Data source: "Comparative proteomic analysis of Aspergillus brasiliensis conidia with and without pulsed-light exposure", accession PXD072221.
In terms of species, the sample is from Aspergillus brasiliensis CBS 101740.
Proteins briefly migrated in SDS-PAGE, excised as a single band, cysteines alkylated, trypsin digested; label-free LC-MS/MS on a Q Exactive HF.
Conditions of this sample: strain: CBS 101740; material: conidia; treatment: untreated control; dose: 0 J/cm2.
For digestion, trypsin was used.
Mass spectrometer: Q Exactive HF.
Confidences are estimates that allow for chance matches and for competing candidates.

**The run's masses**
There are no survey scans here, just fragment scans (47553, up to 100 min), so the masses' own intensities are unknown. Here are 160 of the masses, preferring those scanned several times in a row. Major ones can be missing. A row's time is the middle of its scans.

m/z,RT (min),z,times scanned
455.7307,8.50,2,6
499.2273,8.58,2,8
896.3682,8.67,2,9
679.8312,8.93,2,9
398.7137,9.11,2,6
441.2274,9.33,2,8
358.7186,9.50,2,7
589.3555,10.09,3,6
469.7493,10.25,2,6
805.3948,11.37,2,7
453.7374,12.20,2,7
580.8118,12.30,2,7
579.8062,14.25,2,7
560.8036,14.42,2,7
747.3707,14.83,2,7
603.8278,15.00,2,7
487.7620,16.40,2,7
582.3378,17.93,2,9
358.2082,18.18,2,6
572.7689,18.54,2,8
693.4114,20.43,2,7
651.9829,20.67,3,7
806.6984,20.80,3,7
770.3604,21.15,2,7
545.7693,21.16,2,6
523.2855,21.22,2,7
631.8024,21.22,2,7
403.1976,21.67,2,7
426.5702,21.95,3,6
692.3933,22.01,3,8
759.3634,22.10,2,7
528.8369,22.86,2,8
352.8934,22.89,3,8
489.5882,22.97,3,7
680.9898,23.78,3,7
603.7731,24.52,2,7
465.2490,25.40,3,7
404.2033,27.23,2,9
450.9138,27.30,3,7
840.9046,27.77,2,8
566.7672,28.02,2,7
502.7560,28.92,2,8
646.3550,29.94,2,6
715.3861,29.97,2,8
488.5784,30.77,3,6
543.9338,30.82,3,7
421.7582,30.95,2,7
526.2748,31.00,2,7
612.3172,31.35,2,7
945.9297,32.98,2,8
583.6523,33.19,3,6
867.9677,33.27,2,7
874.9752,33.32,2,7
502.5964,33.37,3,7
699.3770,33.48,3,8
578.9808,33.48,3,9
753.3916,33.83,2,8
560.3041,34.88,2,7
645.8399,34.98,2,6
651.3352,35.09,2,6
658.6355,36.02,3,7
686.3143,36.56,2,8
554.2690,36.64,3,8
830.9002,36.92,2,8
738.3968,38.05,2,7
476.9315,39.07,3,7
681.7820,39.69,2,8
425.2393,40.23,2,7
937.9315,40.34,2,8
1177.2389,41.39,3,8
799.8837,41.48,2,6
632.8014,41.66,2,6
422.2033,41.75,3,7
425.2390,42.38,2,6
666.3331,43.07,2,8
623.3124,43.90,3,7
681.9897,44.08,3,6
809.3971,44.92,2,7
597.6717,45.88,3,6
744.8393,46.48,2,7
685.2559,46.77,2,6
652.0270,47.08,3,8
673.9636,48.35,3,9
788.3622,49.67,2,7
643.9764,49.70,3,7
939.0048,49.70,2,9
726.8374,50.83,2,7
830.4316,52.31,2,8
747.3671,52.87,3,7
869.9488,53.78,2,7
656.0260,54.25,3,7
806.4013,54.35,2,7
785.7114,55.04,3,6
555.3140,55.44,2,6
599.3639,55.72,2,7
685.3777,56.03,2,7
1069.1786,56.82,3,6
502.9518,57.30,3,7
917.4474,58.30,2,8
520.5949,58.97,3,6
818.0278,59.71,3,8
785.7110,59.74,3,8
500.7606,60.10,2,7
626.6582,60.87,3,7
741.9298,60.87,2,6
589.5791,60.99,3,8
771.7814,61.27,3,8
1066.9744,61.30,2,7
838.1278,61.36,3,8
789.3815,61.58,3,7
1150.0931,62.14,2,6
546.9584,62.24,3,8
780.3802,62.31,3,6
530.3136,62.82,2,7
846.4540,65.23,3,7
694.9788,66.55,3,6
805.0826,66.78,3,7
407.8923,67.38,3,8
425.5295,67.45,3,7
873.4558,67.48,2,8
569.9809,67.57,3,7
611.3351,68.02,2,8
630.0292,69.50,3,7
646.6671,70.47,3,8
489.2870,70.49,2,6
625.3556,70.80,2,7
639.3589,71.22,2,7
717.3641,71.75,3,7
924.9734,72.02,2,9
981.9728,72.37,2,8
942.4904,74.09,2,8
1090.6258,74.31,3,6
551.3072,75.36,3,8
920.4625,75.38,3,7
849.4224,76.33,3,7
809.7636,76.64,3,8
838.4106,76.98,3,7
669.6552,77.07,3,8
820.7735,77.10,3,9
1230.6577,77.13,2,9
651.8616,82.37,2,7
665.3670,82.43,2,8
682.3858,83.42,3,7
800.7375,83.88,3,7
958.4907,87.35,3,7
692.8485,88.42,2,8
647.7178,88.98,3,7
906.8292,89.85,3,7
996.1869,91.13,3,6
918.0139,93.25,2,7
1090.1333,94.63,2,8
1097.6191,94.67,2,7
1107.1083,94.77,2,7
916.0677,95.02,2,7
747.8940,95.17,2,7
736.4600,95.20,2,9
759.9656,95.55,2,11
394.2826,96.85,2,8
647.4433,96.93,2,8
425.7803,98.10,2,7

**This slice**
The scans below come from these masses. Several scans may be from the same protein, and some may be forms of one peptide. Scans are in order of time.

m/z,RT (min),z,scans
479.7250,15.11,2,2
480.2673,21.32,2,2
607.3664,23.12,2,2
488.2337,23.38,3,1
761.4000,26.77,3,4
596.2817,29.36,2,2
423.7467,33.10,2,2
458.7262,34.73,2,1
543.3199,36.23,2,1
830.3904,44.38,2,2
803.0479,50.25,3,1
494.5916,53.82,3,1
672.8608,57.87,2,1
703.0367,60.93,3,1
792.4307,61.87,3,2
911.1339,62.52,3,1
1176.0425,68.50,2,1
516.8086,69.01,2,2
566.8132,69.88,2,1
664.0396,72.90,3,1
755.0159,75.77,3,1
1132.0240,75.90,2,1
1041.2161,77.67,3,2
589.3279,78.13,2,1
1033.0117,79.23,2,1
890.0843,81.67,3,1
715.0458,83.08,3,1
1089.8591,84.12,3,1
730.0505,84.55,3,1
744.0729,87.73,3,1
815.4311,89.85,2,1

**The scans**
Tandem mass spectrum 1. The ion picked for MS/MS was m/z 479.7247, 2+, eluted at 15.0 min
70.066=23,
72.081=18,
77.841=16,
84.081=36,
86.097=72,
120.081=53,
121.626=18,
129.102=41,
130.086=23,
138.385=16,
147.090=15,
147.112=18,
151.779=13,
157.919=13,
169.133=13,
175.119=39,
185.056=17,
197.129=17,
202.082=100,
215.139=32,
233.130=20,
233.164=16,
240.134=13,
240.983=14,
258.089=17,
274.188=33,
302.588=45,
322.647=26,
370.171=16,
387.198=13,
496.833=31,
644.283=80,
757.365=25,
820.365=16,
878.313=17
Fragment ions: 202.082 b2, 644.283 y5, 86.097 immonium L/I, 175.119 y1, 322.647 y5(2+), 757.365 y6, 70.066 immonium P, 258.089 int PC[+57.0215], 185.056 b2-NH3, 370.171 y3-NH3, 387.198 y3
ID: SNLPC[+57.0215]PDR - 0.70
From: Uncharacterized protein (ASPBRDRAFT_135349, A0A1L9U7J6), if the peptide is right

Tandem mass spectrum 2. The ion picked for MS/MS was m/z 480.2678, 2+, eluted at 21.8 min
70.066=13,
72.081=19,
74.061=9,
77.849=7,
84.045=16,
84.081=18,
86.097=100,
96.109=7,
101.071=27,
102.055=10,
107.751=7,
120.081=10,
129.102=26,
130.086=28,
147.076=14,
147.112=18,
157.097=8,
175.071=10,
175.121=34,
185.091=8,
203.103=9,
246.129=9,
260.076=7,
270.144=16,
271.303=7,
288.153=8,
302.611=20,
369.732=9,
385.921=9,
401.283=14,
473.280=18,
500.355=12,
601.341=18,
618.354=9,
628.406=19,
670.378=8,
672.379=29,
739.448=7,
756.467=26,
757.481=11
Fragment ions: 86.097 immonium L/I, 175.121 y1, 672.379 y6, 101.071 immonium Q, 473.280 y4, 601.341 y5, 270.144 b3-H2O, 84.045 immonium Q-NH3, 147.076 a2, 175.071 b2, 288.153 b3
ID: SSLAQLQGR - 0.99
From: uS12 prolyl 3,4-dihydroxylase (ASPBRDRAFT_132203, A0A1L9UBF4)

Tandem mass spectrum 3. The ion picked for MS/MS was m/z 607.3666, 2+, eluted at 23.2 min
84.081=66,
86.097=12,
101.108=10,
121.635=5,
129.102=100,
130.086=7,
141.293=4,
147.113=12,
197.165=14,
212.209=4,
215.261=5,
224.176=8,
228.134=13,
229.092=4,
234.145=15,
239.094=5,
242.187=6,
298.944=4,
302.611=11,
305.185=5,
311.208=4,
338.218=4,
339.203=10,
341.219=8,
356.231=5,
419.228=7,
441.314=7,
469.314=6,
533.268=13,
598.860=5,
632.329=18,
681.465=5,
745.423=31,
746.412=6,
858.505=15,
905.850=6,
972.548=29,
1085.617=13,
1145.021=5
Fragment ions: 129.102 y1-H2O, 84.081 immonium K-NH3, 745.423 y7, 972.548 y9, 632.329 y6, 234.145 y2, 858.505 y8, 533.268 y5, 228.134 int LN, 86.097 immonium L/I, 147.113 y1, 339.203 b3-NH3, 101.108 a1, 341.219 int LNI, 224.176 b2-H2O, 419.228 y4, 130.086 y1-NH3, 242.187 b2, 469.314 b4, 305.185 y3, 356.231 b3, 598.860 prec-NH3(2+), 681.465 b6, 338.218 b3-H2O, 229.092 int NN
ID: KLNILVNNASK - 0.99
From: Oxidoreductase (ASPBRDRAFT_176417, A0A1L9UMG6)

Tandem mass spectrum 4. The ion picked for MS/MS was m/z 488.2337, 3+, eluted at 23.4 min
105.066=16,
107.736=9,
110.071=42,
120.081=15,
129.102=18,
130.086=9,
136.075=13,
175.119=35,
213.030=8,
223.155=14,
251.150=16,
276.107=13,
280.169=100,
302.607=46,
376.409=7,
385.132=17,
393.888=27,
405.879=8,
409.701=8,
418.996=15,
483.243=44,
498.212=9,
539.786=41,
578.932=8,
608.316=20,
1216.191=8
Fragment ions: 280.169 y4(2+), 483.243 y8(2+), 110.071 immonium H, 539.786 y9(2+), 175.119 y1, 608.316 y10(2+), 385.132 b3, 251.150 int HL, 120.081 immonium F, 223.155 int HL-CO, 498.212 b4, 405.879 y10(3+)
ID: SC[+57.0215]HLFSGDLRDR - 0.90
From: Oxidoreductase (ASPBRDRAFT_176417, A0A1L9UMG6)

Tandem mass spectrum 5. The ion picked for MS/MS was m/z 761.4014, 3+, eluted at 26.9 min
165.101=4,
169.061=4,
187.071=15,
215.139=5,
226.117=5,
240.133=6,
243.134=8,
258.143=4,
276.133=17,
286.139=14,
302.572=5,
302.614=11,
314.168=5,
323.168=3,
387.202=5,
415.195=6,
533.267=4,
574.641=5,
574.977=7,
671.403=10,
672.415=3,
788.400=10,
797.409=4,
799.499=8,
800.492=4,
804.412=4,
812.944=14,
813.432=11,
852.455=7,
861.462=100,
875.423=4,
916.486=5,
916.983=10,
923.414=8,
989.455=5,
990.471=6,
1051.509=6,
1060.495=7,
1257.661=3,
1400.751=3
Fragment ions: 861.462 y16(2+), 276.133 int FQ, 187.071 b2, 812.944 y15(2+), 286.139 b3, 671.403 y6, 916.983 y17-NH3(2+), 799.499 y7, 243.134 int LE, 852.455 y16-H2O(2+), 415.195 b4-H2O, 215.139 int LE-CO, 226.117 int QP, 916.486 y17-H2O(2+), 169.061 b2-H2O, 804.412 y15-NH3(2+), 258.143 a3, 1257.661 y11, 323.168 int QPP
ID: EGVFQPPQAAQSQDKPGLEKK - 0.90
From: Oxidoreductase (ASPBRDRAFT_176417, A0A1L9UMG6)

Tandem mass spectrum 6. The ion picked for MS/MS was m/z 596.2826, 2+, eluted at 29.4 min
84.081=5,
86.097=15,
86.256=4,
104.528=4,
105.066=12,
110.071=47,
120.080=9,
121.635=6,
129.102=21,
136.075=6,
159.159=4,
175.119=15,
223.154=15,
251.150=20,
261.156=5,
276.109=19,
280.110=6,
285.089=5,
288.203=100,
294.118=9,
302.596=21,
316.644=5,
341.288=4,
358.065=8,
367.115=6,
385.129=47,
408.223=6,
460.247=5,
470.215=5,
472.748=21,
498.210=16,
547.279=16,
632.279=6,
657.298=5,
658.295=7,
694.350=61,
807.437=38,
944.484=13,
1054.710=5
Against scan 4, this peptide measures about 271.13 Da lighter. Recurring here: that scan's b3, b4 and y1. Moved by the same mass, divided by the ion's charge: scan 4's y10(2+) to 472.748 (y8(2+) here).
Fragment ions: 288.203 y2, 694.350 y6, 110.071 immonium H, 385.129 b3, 807.437 y7, 472.748 y8(2+), 251.150 int HL, 547.279 y5, 498.210 b4, 175.119 y1, 86.097 immonium L/I, 223.154 int HL-CO, 944.484 y8, 120.080 immonium F, 367.115 b3-H2O, 261.156 int LF, 460.247 y4, 470.215 a4
ID: SC[+57.0215]HLFSGDLR - 0.99
From: Oxidoreductase (ASPBRDRAFT_176417, A0A1L9UMG6)

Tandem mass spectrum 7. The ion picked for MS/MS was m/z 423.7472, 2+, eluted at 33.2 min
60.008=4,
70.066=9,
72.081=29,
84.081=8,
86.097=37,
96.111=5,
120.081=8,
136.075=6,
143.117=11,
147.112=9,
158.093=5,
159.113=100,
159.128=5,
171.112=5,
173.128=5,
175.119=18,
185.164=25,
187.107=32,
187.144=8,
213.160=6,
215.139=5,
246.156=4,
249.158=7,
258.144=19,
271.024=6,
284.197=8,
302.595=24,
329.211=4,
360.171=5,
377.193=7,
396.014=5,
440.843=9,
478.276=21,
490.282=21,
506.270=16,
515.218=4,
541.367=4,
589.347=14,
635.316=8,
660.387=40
Fragment ions: 159.113 a2, 660.387 y6, 86.097 immonium L/I, 187.107 b2, 72.081 immonium V, 185.164 int VL-CO, 490.282 y4, 258.144 b3, 175.119 y1, 589.347 y5, 143.117 int VA-CO, 284.197 int AVL, 377.193 y3, 213.160 int VL, 158.093 y1-NH3, 360.171 y3-NH3, 171.112 int VA, 246.156 y2
ID: SVAVLMAR - 0.99
From: Oxidoreductase (ASPBRDRAFT_176417, A0A1L9UMG6)

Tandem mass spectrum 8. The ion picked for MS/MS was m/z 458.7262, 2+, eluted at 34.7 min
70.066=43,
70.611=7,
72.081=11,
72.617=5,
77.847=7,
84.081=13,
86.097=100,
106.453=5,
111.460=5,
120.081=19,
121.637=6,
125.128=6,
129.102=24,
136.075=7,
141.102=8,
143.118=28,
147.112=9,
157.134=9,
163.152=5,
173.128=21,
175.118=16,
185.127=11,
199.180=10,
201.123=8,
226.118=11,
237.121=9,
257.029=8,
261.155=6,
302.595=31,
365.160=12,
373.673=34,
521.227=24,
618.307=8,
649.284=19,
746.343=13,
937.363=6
Fragment ions: 86.097 immonium L/I, 70.066 immonium P, 373.673 y5(2+), 143.118 a2, 521.227 y3, 649.284 y4, 175.118 y1, 746.343 y5, 365.160 y5-NH3(2+), 226.118 int PQ
ID: GLPQWC[+57.0215]R - 0.75
From: Uncharacterized protein (ASPBRDRAFT_135349, A0A1L9U7J6), if the peptide is right

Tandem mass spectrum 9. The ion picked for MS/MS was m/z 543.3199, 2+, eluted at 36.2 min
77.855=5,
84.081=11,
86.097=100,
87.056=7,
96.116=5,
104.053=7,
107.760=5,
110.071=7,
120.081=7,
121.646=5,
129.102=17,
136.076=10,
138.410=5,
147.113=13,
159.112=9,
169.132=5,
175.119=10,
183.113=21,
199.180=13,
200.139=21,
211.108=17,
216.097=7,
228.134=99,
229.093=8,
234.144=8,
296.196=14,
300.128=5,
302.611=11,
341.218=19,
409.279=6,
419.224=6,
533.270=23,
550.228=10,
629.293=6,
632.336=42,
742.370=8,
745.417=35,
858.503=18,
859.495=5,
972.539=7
Against scan 3, the neutral mass is about 128.09 Da lighter. Recurring here: that scan's y1, y2, y4, y5, y6, y7, y8 and y9. Shifted by that mass: that scan's b3 to 228.134 (b2 here), b4 to 341.218 (b3 here).
Fragment ions: 86.097 immonium L/I, 228.134 b2, 632.336 y6, 745.417 y7, 533.270 y5, 200.139 a2, 341.218 b3, 858.503 y8, 211.108 b2-NH3, 129.102 y1-H2O, 147.113 y1, 84.081 immonium K-NH3, 234.144 y2, 229.093 int NN, 87.056 immonium N, 972.539 y9, 419.224 y4, 300.128 int NNA
ID: LNILVNNASK - 0.99
From: Oxidoreductase (ASPBRDRAFT_176417, A0A1L9UMG6)

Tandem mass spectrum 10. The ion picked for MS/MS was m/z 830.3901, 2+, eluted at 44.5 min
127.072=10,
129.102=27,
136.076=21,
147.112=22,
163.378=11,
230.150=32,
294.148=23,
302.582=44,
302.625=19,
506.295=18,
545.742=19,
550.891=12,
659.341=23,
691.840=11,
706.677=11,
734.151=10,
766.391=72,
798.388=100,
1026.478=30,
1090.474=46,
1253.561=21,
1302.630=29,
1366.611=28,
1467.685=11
Fragment ions: 798.388 prec-CH4SO(2+), 1090.474 b10, 230.150 y2-CH4SO, 1026.478 b10-CH4SO, 1302.630 b12-CH4SO, 1366.611 b12, 129.102 y1-H2O, 294.148 y2, 147.112 y1, 136.076 immonium Y, 1253.561 b11, 545.742 b10(2+), 506.295 y4-CH4SO
ID: VDM[+15.9949]AGRDLTDYLM[+15.9949]K - 0.90
From: Actin, gamma (ASPBRDRAFT_46489, A0A1L9UBY1)

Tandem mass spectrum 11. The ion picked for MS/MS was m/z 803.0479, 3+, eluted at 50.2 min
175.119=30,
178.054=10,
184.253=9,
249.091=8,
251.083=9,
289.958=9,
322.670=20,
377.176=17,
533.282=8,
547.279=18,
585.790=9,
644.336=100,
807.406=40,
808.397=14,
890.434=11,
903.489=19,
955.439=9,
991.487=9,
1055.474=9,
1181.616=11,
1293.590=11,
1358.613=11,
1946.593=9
Fragment ions: 644.336 y6, 807.406 y7, 175.119 y1, 322.670 y6(2+), 903.489 b8, 547.279 y5, 377.176 y3, 890.434 y8-CH4SO, 1055.474 y9, 249.091 int TM[+15.9949]
ID: KDLYGNIVM[+15.9949]SGGTTM[+15.9949]YPGISDR - 0.90
From: Actin, gamma (ASPBRDRAFT_46489, A0A1L9UBY1)

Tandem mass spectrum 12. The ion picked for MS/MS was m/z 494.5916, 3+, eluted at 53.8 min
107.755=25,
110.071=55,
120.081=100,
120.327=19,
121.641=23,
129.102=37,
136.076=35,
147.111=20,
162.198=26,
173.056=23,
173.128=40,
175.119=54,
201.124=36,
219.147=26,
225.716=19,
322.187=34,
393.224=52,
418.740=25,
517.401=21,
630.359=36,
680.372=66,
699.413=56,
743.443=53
Fragment ions: 120.081 immonium F, 680.372 y6, 175.119 y1, 393.224 y3, 322.187 y2, 173.056 b2
ID: GDSIINTTSTVAFR - 0.90
From: Oxidoreductase (ASPBRDRAFT_176417, A0A1L9UMG6)

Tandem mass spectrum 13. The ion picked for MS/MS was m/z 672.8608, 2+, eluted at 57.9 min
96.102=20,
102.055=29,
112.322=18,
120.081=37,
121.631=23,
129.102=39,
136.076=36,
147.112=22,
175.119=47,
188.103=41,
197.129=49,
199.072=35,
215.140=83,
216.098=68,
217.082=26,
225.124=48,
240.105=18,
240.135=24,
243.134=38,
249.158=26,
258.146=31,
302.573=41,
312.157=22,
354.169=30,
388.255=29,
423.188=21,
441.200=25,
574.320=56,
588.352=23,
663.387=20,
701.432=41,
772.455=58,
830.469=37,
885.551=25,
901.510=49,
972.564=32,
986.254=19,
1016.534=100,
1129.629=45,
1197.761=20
Fragment ions: 1016.534 y9, 216.098 b2, 901.510 y8, 175.119 y1, 1129.629 y10, 188.103 a2, 701.432 y6, 830.469 y7, 199.072 b2-NH3, 102.055 immonium E, 588.352 y5, 312.157 b3-NH3
ID: NTLDAELTQIAR - 0.99
From: V-type proton ATPase subunit a (ASPBRDRAFT_43912, A0A1L9UH64)

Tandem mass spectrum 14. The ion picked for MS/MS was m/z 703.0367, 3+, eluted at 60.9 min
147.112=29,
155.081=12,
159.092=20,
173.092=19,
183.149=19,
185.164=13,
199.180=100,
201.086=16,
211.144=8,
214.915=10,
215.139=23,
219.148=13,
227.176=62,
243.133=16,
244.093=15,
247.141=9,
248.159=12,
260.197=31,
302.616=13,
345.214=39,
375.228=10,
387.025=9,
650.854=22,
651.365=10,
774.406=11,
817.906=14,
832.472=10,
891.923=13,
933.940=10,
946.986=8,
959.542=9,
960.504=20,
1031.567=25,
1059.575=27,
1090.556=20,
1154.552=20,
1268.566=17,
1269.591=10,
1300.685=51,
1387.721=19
Fragment ions: 199.180 a2, 227.176 b2, 1300.685 y11, 147.112 y1, 215.139 int TL, 650.854 y11(2+), 1090.556 y9, 1387.721 y12, 183.149 int PI-CO, 243.133 int IE, 817.906 y14(2+), 219.148 int VF-CO, 832.472 y7, 247.141 int VF, 211.144 int PI
ID: IIVFSC[+57.0215]SPIEEDEKTLVK - 0.90
From: VWFA domain-containing protein (ASPBRDRAFT_132023, A0A1L9UBC7)

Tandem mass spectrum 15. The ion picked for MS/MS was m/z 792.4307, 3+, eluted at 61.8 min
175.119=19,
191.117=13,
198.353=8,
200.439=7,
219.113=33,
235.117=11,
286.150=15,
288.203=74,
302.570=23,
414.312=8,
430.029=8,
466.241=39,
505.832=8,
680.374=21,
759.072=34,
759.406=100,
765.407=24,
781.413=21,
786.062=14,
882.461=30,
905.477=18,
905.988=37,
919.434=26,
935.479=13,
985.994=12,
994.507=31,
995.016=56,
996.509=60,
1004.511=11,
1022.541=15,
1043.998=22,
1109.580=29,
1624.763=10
Fragment ions: 996.509 y9, 219.113 b2, 882.461 y8, 1109.580 y10, 680.374 y6, 781.413 y7, 175.119 y1, 905.477 y17(2+), 1022.541 y19(2+), 191.117 a2
ID: FALPHLSKGDSIINTTSTVAFR - 0.90
From: Oxidoreductase (ASPBRDRAFT_176417, A0A1L9UMG6)

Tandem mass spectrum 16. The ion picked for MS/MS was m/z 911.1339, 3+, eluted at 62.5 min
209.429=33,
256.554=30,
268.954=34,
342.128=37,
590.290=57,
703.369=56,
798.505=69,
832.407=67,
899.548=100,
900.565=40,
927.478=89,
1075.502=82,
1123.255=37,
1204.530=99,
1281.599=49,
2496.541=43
Fragment ions: 899.548 b8, 1204.530 y10, 1075.502 y9, 798.505 b7, 832.407 y7, 590.290 y5, 703.369 y6, 342.128 int PED
ID: KTTLQLLTPEDATLENEELSQEAR with an M+2 precursor - 0.90
From: Histone deacetylase interacting domain-containing protein (ASPBRDRAFT_125251, A0A1L9UJA8)

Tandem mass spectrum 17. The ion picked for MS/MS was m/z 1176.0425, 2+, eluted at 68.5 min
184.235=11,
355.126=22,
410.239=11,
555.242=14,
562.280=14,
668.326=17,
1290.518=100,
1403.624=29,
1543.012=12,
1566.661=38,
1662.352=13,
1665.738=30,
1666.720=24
Fragment ions: 1290.518 y11, 1566.661 y13, 1665.738 y14, 1403.624 y12, 355.126 b4-H2O, 668.326 b7-H2O, 562.280 y5, 555.242 b6-H2O
ID: EGADVTIVYLPEEEEDAQDTK - 0.90
From: Oxidoreductase (ASPBRDRAFT_176417, A0A1L9UMG6)

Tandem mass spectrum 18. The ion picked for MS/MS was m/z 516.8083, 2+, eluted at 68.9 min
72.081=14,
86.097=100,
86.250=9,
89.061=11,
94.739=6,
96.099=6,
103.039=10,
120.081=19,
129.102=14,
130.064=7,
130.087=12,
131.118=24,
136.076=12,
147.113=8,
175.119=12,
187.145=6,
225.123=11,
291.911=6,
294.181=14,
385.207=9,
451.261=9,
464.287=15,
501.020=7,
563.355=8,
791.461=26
Fragment ions: 86.097 immonium L/I, 791.461 y7, 120.081 immonium F, 464.287 y4, 294.181 y2, 129.102 y1-H2O, 72.081 immonium V, 130.087 y1-NH3, 225.123 b2-NH3, 385.207 int DLVG, 451.261 y8-H2O(2+), 147.113 y1, 563.355 y5
ID: LQDLVGLFK - 0.99
From: Uncharacterized protein (ASPBRDRAFT_36688, A0A1L9V0N4)

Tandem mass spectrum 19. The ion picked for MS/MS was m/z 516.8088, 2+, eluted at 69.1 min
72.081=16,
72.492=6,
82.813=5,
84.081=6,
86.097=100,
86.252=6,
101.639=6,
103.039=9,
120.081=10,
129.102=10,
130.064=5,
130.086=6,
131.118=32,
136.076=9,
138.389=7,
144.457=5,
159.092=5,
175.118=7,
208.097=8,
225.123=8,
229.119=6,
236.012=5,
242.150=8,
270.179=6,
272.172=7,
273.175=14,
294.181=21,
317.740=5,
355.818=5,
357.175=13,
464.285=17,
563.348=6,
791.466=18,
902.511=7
Same precursor as scan 18 and at about the same time. Recurring here: that scan's y2, y4, y5 and y7.
Fragment ions: 86.097 immonium L/I, 294.181 y2, 791.466 y7, 464.285 y4, 72.081 immonium V, 357.175 b3, 120.081 immonium F, 129.102 y1-H2O, 242.150 b2, 225.123 b2-NH3, 563.348 y5, 270.179 int LVG, 229.119 int DL, 130.086 y1-NH3, 84.081 immonium K-NH3
ID: LQDLVGLFK - 0.99
From: Uncharacterized protein (ASPBRDRAFT_36688, A0A1L9V0N4)

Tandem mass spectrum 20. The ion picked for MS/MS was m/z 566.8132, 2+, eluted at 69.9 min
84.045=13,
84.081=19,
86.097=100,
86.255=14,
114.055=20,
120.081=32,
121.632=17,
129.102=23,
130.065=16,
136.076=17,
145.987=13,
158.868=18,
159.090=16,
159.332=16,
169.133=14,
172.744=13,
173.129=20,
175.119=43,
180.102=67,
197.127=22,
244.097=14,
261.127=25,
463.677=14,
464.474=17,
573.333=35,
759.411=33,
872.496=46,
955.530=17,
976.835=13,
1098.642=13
Fragment ions: 86.097 immonium L/I, 872.496 y7, 175.119 y1, 573.333 y5, 759.411 y6, 261.127 b2, 197.127 b2-CH4SO, 955.530 y8-CH4SO, 159.090 immonium W
ID: IM[+15.9949]LWVALDR - 0.99
From: Uncharacterized protein (ASPBRDRAFT_135349, A0A1L9U7J6)

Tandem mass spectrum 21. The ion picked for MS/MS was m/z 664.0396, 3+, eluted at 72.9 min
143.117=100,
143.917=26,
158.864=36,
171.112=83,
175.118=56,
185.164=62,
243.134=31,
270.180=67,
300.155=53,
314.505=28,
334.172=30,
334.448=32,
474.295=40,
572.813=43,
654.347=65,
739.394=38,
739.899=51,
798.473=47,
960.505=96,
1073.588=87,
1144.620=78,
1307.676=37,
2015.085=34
Fragment ions: 143.117 a2, 960.505 y8, 1073.588 y9, 171.112 b2, 1144.620 y10, 270.180 b3, 654.347 y11(2+), 175.118 y1, 300.155 int LEG, 739.899 y13(2+) M+1, 572.813 y10(2+), 474.295 y4, 739.394 y13(2+), 1307.676 y11, 243.134 int LE, 334.172 int GLY
ID: GLVLEGLYALNEDKVSIR with an M+1 precursor - 0.99
From: Vacuolar ATP synthase subunit E (ASPBRDRAFT_645498, A0A1L9UE29)

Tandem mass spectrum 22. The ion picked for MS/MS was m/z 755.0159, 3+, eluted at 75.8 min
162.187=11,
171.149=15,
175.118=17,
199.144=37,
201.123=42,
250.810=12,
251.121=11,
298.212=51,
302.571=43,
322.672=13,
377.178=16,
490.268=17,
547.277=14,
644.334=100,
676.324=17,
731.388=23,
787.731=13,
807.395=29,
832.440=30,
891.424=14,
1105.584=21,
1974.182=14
Compared with scan 11, this peptide measures about 144.10 Da lighter. Shared peaks include scan 11's y1, y3, y5, y6, y6(2+) and y7.
Fragment ions: 644.334 y6, 201.123 a2, 807.395 y7, 676.324 b6, 490.268 y4, 175.118 y1, 377.178 y3, 547.277 y5, 322.672 y6(2+)
ID: DLYGNIVMSGGTTM[+15.9949]YPGISDR - 0.60 or DLYGNIVM[+15.9949]SGGTTMYPGISDR - 0.30
From: Actin, gamma (ASPBRDRAFT_46489, A0A1L9UBY1)

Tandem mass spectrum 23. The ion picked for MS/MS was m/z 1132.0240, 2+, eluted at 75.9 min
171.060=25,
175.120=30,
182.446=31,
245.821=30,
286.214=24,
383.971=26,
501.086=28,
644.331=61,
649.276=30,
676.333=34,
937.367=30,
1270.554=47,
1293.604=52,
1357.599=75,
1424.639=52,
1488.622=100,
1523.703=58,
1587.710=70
Fragment ions: 1488.622 y14, 1357.599 y13, 1587.710 y15, 644.331 y6, 1523.703 y15-CH4SO, 1293.604 y13-CH4SO, 1424.639 y14-CH4SO, 1270.554 y12, 676.333 b6, 175.120 y1
ID: DLYGNIVMSGGTTM[+15.9949]YPGISDR - 0.90
From: Actin, gamma (ASPBRDRAFT_46489, A0A1L9UBY1)

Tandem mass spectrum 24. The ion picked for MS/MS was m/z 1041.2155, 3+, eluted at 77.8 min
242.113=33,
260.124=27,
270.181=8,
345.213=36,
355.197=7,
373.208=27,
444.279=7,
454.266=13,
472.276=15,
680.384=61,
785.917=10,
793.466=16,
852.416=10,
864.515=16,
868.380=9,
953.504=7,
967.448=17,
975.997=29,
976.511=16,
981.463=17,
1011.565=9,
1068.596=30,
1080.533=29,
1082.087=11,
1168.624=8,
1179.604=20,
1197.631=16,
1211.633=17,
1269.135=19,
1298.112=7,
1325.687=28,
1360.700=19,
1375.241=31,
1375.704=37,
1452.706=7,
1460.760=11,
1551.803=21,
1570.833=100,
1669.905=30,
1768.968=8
Fragment ions: 1570.833 y14, 680.384 y6, 345.213 a4, 242.113 b3-H2O, 1669.905 y15, 1068.596 y10, 1325.687 y25(2+), 260.124 b3, 373.208 b4, 1551.803 b16, 1269.135 y24(2+), 1360.700 y12, 1211.633 y23(2+), 1197.631 y11, 864.515 y8, 793.466 y7, 472.276 b5, 454.266 b5-H2O, 1082.087 y20(2+), 785.917 y14(2+), 1011.565 y9, 1768.968 y16, 270.181 int GIV, 355.197 b4-H2O, 444.279 a5
ID: TTGIVLDSGDGVTHVVPIYEGFALPHAISR - 0.99
From: Actin, gamma (ASPBRDRAFT_46489, A0A1L9UBY1)

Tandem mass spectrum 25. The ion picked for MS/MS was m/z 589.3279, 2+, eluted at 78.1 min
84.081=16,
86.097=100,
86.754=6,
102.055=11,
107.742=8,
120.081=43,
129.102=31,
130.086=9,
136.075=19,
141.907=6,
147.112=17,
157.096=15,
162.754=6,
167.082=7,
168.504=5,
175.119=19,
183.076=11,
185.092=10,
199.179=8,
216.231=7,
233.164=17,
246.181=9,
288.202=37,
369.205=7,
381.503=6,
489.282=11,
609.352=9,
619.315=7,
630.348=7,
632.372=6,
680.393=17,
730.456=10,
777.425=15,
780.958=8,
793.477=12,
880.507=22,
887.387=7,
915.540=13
Fragment ions: 86.097 immonium L/I, 129.102 y1-H2O, 880.507 y8, 136.075 immonium Y, 147.112 y1, 680.393 y6, 84.081 immonium K-NH3, 157.096 int PS-CO, 793.477 y7, 489.282 y9(2+), 183.076 b2-H2O, 102.055 a1, 185.092 int PS, 246.181 y2, 609.352 y5, 130.086 y1-NH3, 167.082 int PS-H2O
ID: [+42.0106]-SAPSLASYIVK - 0.99
From: Cytochrome b-c1 complex subunit 7 (ASPBRDRAFT_128002, A0A1L9UI72)

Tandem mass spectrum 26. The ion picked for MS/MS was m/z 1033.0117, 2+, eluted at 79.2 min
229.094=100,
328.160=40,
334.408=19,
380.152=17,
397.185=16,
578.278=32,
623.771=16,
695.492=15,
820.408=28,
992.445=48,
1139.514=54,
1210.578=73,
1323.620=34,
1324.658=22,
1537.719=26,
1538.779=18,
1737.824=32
Fragment ions: 229.094 b2, 1210.578 y11, 1139.514 y10, 992.445 y9, 328.160 b3, 1323.620 y12, 1737.824 y16, 578.278 y5, 820.408 y7, 1537.719 y14, 397.185 b4-H2O
ID: NNVSIDVIAFGDLESDQTK - 0.99
From: VWFA domain-containing protein (ASPBRDRAFT_132023, A0A1L9UBC7)

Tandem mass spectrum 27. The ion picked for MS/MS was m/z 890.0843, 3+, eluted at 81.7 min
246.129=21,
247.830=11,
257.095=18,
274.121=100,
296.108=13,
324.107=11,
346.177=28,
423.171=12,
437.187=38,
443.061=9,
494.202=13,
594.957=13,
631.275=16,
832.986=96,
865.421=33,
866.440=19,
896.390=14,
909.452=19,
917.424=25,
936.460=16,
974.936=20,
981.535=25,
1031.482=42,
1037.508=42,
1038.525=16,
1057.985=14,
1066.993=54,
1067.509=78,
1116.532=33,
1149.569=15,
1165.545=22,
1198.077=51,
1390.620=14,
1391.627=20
Fragment ions: 274.121 b2, 1066.993 y19(2+), 1198.077 y21(2+), 1037.508 y10, 1031.482 y18(2+), 437.187 b3, 1116.532 y20(2+), 865.421 y8, 917.424 y16(2+), 246.129 a2, 974.936 y17(2+), 936.460 y9, 1057.985 y19-H2O(2+), 494.202 int C[+57.0215]YVA, 423.171 int C[+57.0215]YV
ID: LC[+57.0215]YVALDFEQEIQTASQSSSLEK plus a sodium ion in place of a proton (+21.982 Da), site not determined - 0.40
From: Actin, gamma (ASPBRDRAFT_46489, A0A1L9UBY1), if the peptide is right

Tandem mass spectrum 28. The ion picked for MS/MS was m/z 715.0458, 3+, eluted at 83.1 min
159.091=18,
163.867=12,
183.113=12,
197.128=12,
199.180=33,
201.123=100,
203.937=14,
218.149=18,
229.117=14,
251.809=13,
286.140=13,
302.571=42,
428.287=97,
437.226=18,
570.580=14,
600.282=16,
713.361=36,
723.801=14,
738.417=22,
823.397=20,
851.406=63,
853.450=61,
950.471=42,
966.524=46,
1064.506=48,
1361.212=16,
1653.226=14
Fragment ions: 201.123 y2-NH3, 428.287 y4, 851.406 b7, 853.450 y7, 1064.506 b9, 966.524 y8, 950.471 b8, 738.417 y6, 218.149 y2, 437.226 b3, 159.091 immonium W, 229.117 int LD, 286.140 int EGV
ID: WIHEEGVVNILDYFPIAK - 0.99
From: Uncharacterized protein (ASPBRDRAFT_135349, A0A1L9U7J6)

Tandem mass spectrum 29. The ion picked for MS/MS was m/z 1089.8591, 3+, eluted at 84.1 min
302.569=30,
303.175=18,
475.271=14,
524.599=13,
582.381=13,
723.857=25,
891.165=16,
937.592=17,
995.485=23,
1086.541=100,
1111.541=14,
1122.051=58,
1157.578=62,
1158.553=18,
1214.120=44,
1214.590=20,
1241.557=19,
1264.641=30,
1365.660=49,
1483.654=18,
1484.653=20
Fragment ions: 1086.541 y19(2+), 1157.578 y21(2+), 1122.051 y20(2+), 1365.660 y25(2+), 1214.120 y22(2+), 1264.641 y23(2+), 723.857 y12(2+), 303.175 y2
ID: SSSEFSDTLAAPLASEIDELAERSESLEQR - 0.90
From: V-type proton ATPase subunit a (ASPBRDRAFT_43912, A0A1L9UH64)

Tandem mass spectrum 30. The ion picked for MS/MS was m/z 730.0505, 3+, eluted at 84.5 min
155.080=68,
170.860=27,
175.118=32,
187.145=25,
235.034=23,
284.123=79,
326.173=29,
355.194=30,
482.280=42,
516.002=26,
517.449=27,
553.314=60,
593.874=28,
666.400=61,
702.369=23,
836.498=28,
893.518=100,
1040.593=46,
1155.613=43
Fragment ions: 893.518 y9, 284.123 b3, 155.080 b2, 666.400 y6, 553.314 y5, 1040.593 y10, 1155.613 y11, 482.280 y4, 175.118 y1, 836.498 y8
ID: GPEVLSTFTTDFGGILAGLHR - 0.99
From: VWFA domain-containing protein (ASPBRDRAFT_132023, A0A1L9UBC7)

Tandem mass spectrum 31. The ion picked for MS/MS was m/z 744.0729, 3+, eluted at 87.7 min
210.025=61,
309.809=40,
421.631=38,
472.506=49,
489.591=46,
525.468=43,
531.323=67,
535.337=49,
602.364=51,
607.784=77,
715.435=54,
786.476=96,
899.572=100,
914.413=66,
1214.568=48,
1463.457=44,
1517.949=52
Fragment ions: 899.572 y9, 786.476 y8, 607.784 b11-H2O(2+), 531.323 y5, 914.413 b8-H2O, 715.435 y7, 602.364 y6, 1214.568 b11-H2O
ID: [+42.0106]-TERTDSLSVNSVLAIAATALR - 0.90
From: Uncharacterized protein (ASPBRDRAFT_36688, A0A1L9V0N4)

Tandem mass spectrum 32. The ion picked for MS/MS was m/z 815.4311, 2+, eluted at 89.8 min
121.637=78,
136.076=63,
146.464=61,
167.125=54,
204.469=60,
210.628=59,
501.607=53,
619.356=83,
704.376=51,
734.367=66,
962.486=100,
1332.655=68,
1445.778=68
Fragment ions: 962.486 y8, 619.356 y5, 1445.778 y12, 1332.655 y11
ID: SPIQELLDDLFPSR - 0.90
From: uS12 prolyl 3,4-dihydroxylase (ASPBRDRAFT_132203, A0A1L9UBF4)

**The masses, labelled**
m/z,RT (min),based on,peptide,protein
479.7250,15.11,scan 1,SNLPC[+57.0215]PDR (uncertain),"Uncharacterized protein (A0A1L9U7J6), if the peptide is right"
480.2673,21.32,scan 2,SSLAQLQGR,"uS12 prolyl 3,4-dihydroxylase (A0A1L9UBF4)"
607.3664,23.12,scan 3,KLNILVNNASK,Oxidoreductase (A0A1L9UMG6)
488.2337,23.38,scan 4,SC[+57.0215]HLFSGDLRDR,Oxidoreductase (A0A1L9UMG6)
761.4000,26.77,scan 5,EGVFQPPQAAQSQDKPGLEKK,Oxidoreductase (A0A1L9UMG6)
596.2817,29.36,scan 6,SC[+57.0215]HLFSGDLR,Oxidoreductase (A0A1L9UMG6)
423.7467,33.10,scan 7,SVAVLMAR,Oxidoreductase (A0A1L9UMG6)
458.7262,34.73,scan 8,GLPQWC[+57.0215]R (uncertain),"Uncharacterized protein (A0A1L9U7J6), if the peptide is right"
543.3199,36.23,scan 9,LNILVNNASK,Oxidoreductase (A0A1L9UMG6)
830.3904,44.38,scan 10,VDM[+15.9949]AGRDLTDYLM[+15.9949]K,"Actin, gamma (A0A1L9UBY1)"
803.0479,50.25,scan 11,KDLYGNIVM[+15.9949]SGGTTM[+15.9949]YPGISDR,"Actin, gamma (A0A1L9UBY1)"
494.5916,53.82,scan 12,GDSIINTTSTVAFR,Oxidoreductase (A0A1L9UMG6)
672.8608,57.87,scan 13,NTLDAELTQIAR,V-type proton ATPase subunit a (A0A1L9UH64)
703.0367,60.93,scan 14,IIVFSC[+57.0215]SPIEEDEKTLVK,VWFA domain-containing protein (A0A1L9UBC7)
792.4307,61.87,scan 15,FALPHLSKGDSIINTTSTVAFR,Oxidoreductase (A0A1L9UMG6)
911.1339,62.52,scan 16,KTTLQLLTPEDATLENEELSQEAR with an M+2 precursor,Histone deacetylase interacting domain-containing protein (A0A1L9UJA8)
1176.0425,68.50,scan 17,EGADVTIVYLPEEEEDAQDTK,Oxidoreductase (A0A1L9UMG6)
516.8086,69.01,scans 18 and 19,LQDLVGLFK,Uncharacterized protein (A0A1L9V0N4)
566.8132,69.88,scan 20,IM[+15.9949]LWVALDR,Uncharacterized protein (A0A1L9U7J6)
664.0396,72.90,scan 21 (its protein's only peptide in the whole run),GLVLEGLYALNEDKVSIR with an M+1 precursor,Vacuolar ATP synthase subunit E (A0A1L9UE29) (rests on one peptide)
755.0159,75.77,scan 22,DLYGNIVMSGGTTM[+15.9949]YPGISDR (site uncertain),"Actin, gamma (A0A1L9UBY1)"
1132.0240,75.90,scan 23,DLYGNIVMSGGTTM[+15.9949]YPGISDR,"Actin, gamma (A0A1L9UBY1)"
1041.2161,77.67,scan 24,TTGIVLDSGDGVTHVVPIYEGFALPHAISR,"Actin, gamma (A0A1L9UBY1)"
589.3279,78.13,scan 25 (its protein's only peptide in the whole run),[+42.0106]-SAPSLASYIVK,Cytochrome b-c1 complex subunit 7 (A0A1L9UI72) (rests on one peptide)
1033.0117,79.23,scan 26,NNVSIDVIAFGDLESDQTK,VWFA domain-containing protein (A0A1L9UBC7)
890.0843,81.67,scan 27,LC[+57.0215]YVALDFEQEIQTASQSSSLEK + a sodium ion in place of a proton (+21.982 Da) (site open) (only a guess),"Actin, gamma (A0A1L9UBY1), if the peptide is right"
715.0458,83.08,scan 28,WIHEEGVVNILDYFPIAK,Uncharacterized protein (A0A1L9U7J6)
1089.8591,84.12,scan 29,SSSEFSDTLAAPLASEIDELAERSESLEQR,V-type proton ATPase subunit a (A0A1L9UH64)
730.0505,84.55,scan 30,GPEVLSTFTTDFGGILAGLHR,VWFA domain-containing protein (A0A1L9UBC7)
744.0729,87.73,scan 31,[+42.0106]-TERTDSLSVNSVLAIAATALR,Uncharacterized protein (A0A1L9V0N4)
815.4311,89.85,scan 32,SPIQELLDDLFPSR,"uS12 prolyl 3,4-dihydroxylase (A0A1L9UBF4)"

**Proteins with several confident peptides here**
- Scans 2 and 32: 2 peptides of uS12 prolyl 3,4-dihydroxylase (ASPBRDRAFT_132203, A0A1L9UBF4). These scans cover residues 287-295 and 436-449 of its 661 residues.
- Scans 3, 4, 5, 6, 7, 9, 12, 15 and 17: 9 peptides of Oxidoreductase (ASPBRDRAFT_176417, A0A1L9UMG6). These scans cover residues 8-28, 70-98, 107-118, 134-144 and 176-197 of its 297 residues.
- Scans 10, 11, 22, 23 and 24: 4 peptides of Actin, gamma (ASPBRDRAFT_46489, A0A1L9UBY1). These scans cover residues 148-191 and 291-312 of its 375 residues. Scan 27 may belong here too.
- Scans 13 and 29: 2 peptides of V-type proton ATPase subunit a (ASPBRDRAFT_43912, A0A1L9UH64). These scans cover residues 84-113 and 301-312 of its 850 residues.
- Scans 14, 26 and 30: 3 peptides of VWFA domain-containing protein (ASPBRDRAFT_132023, A0A1L9UBC7). These scans cover residues 58-78, 110-127 and 135-153 of its 276 residues.
- Scans 18, 19 and 31: 2 peptides of Uncharacterized protein (ASPBRDRAFT_36688, A0A1L9V0N4). These scans cover residues 2-22 and 156-164 of its 360 residues.
- Scans 20 and 28: 2 peptides of Uncharacterized protein (ASPBRDRAFT_135349, A0A1L9U7J6). These scans cover residues 85-102 and 472-480 of its 680 residues. Scans 1 and 8 may belong here too.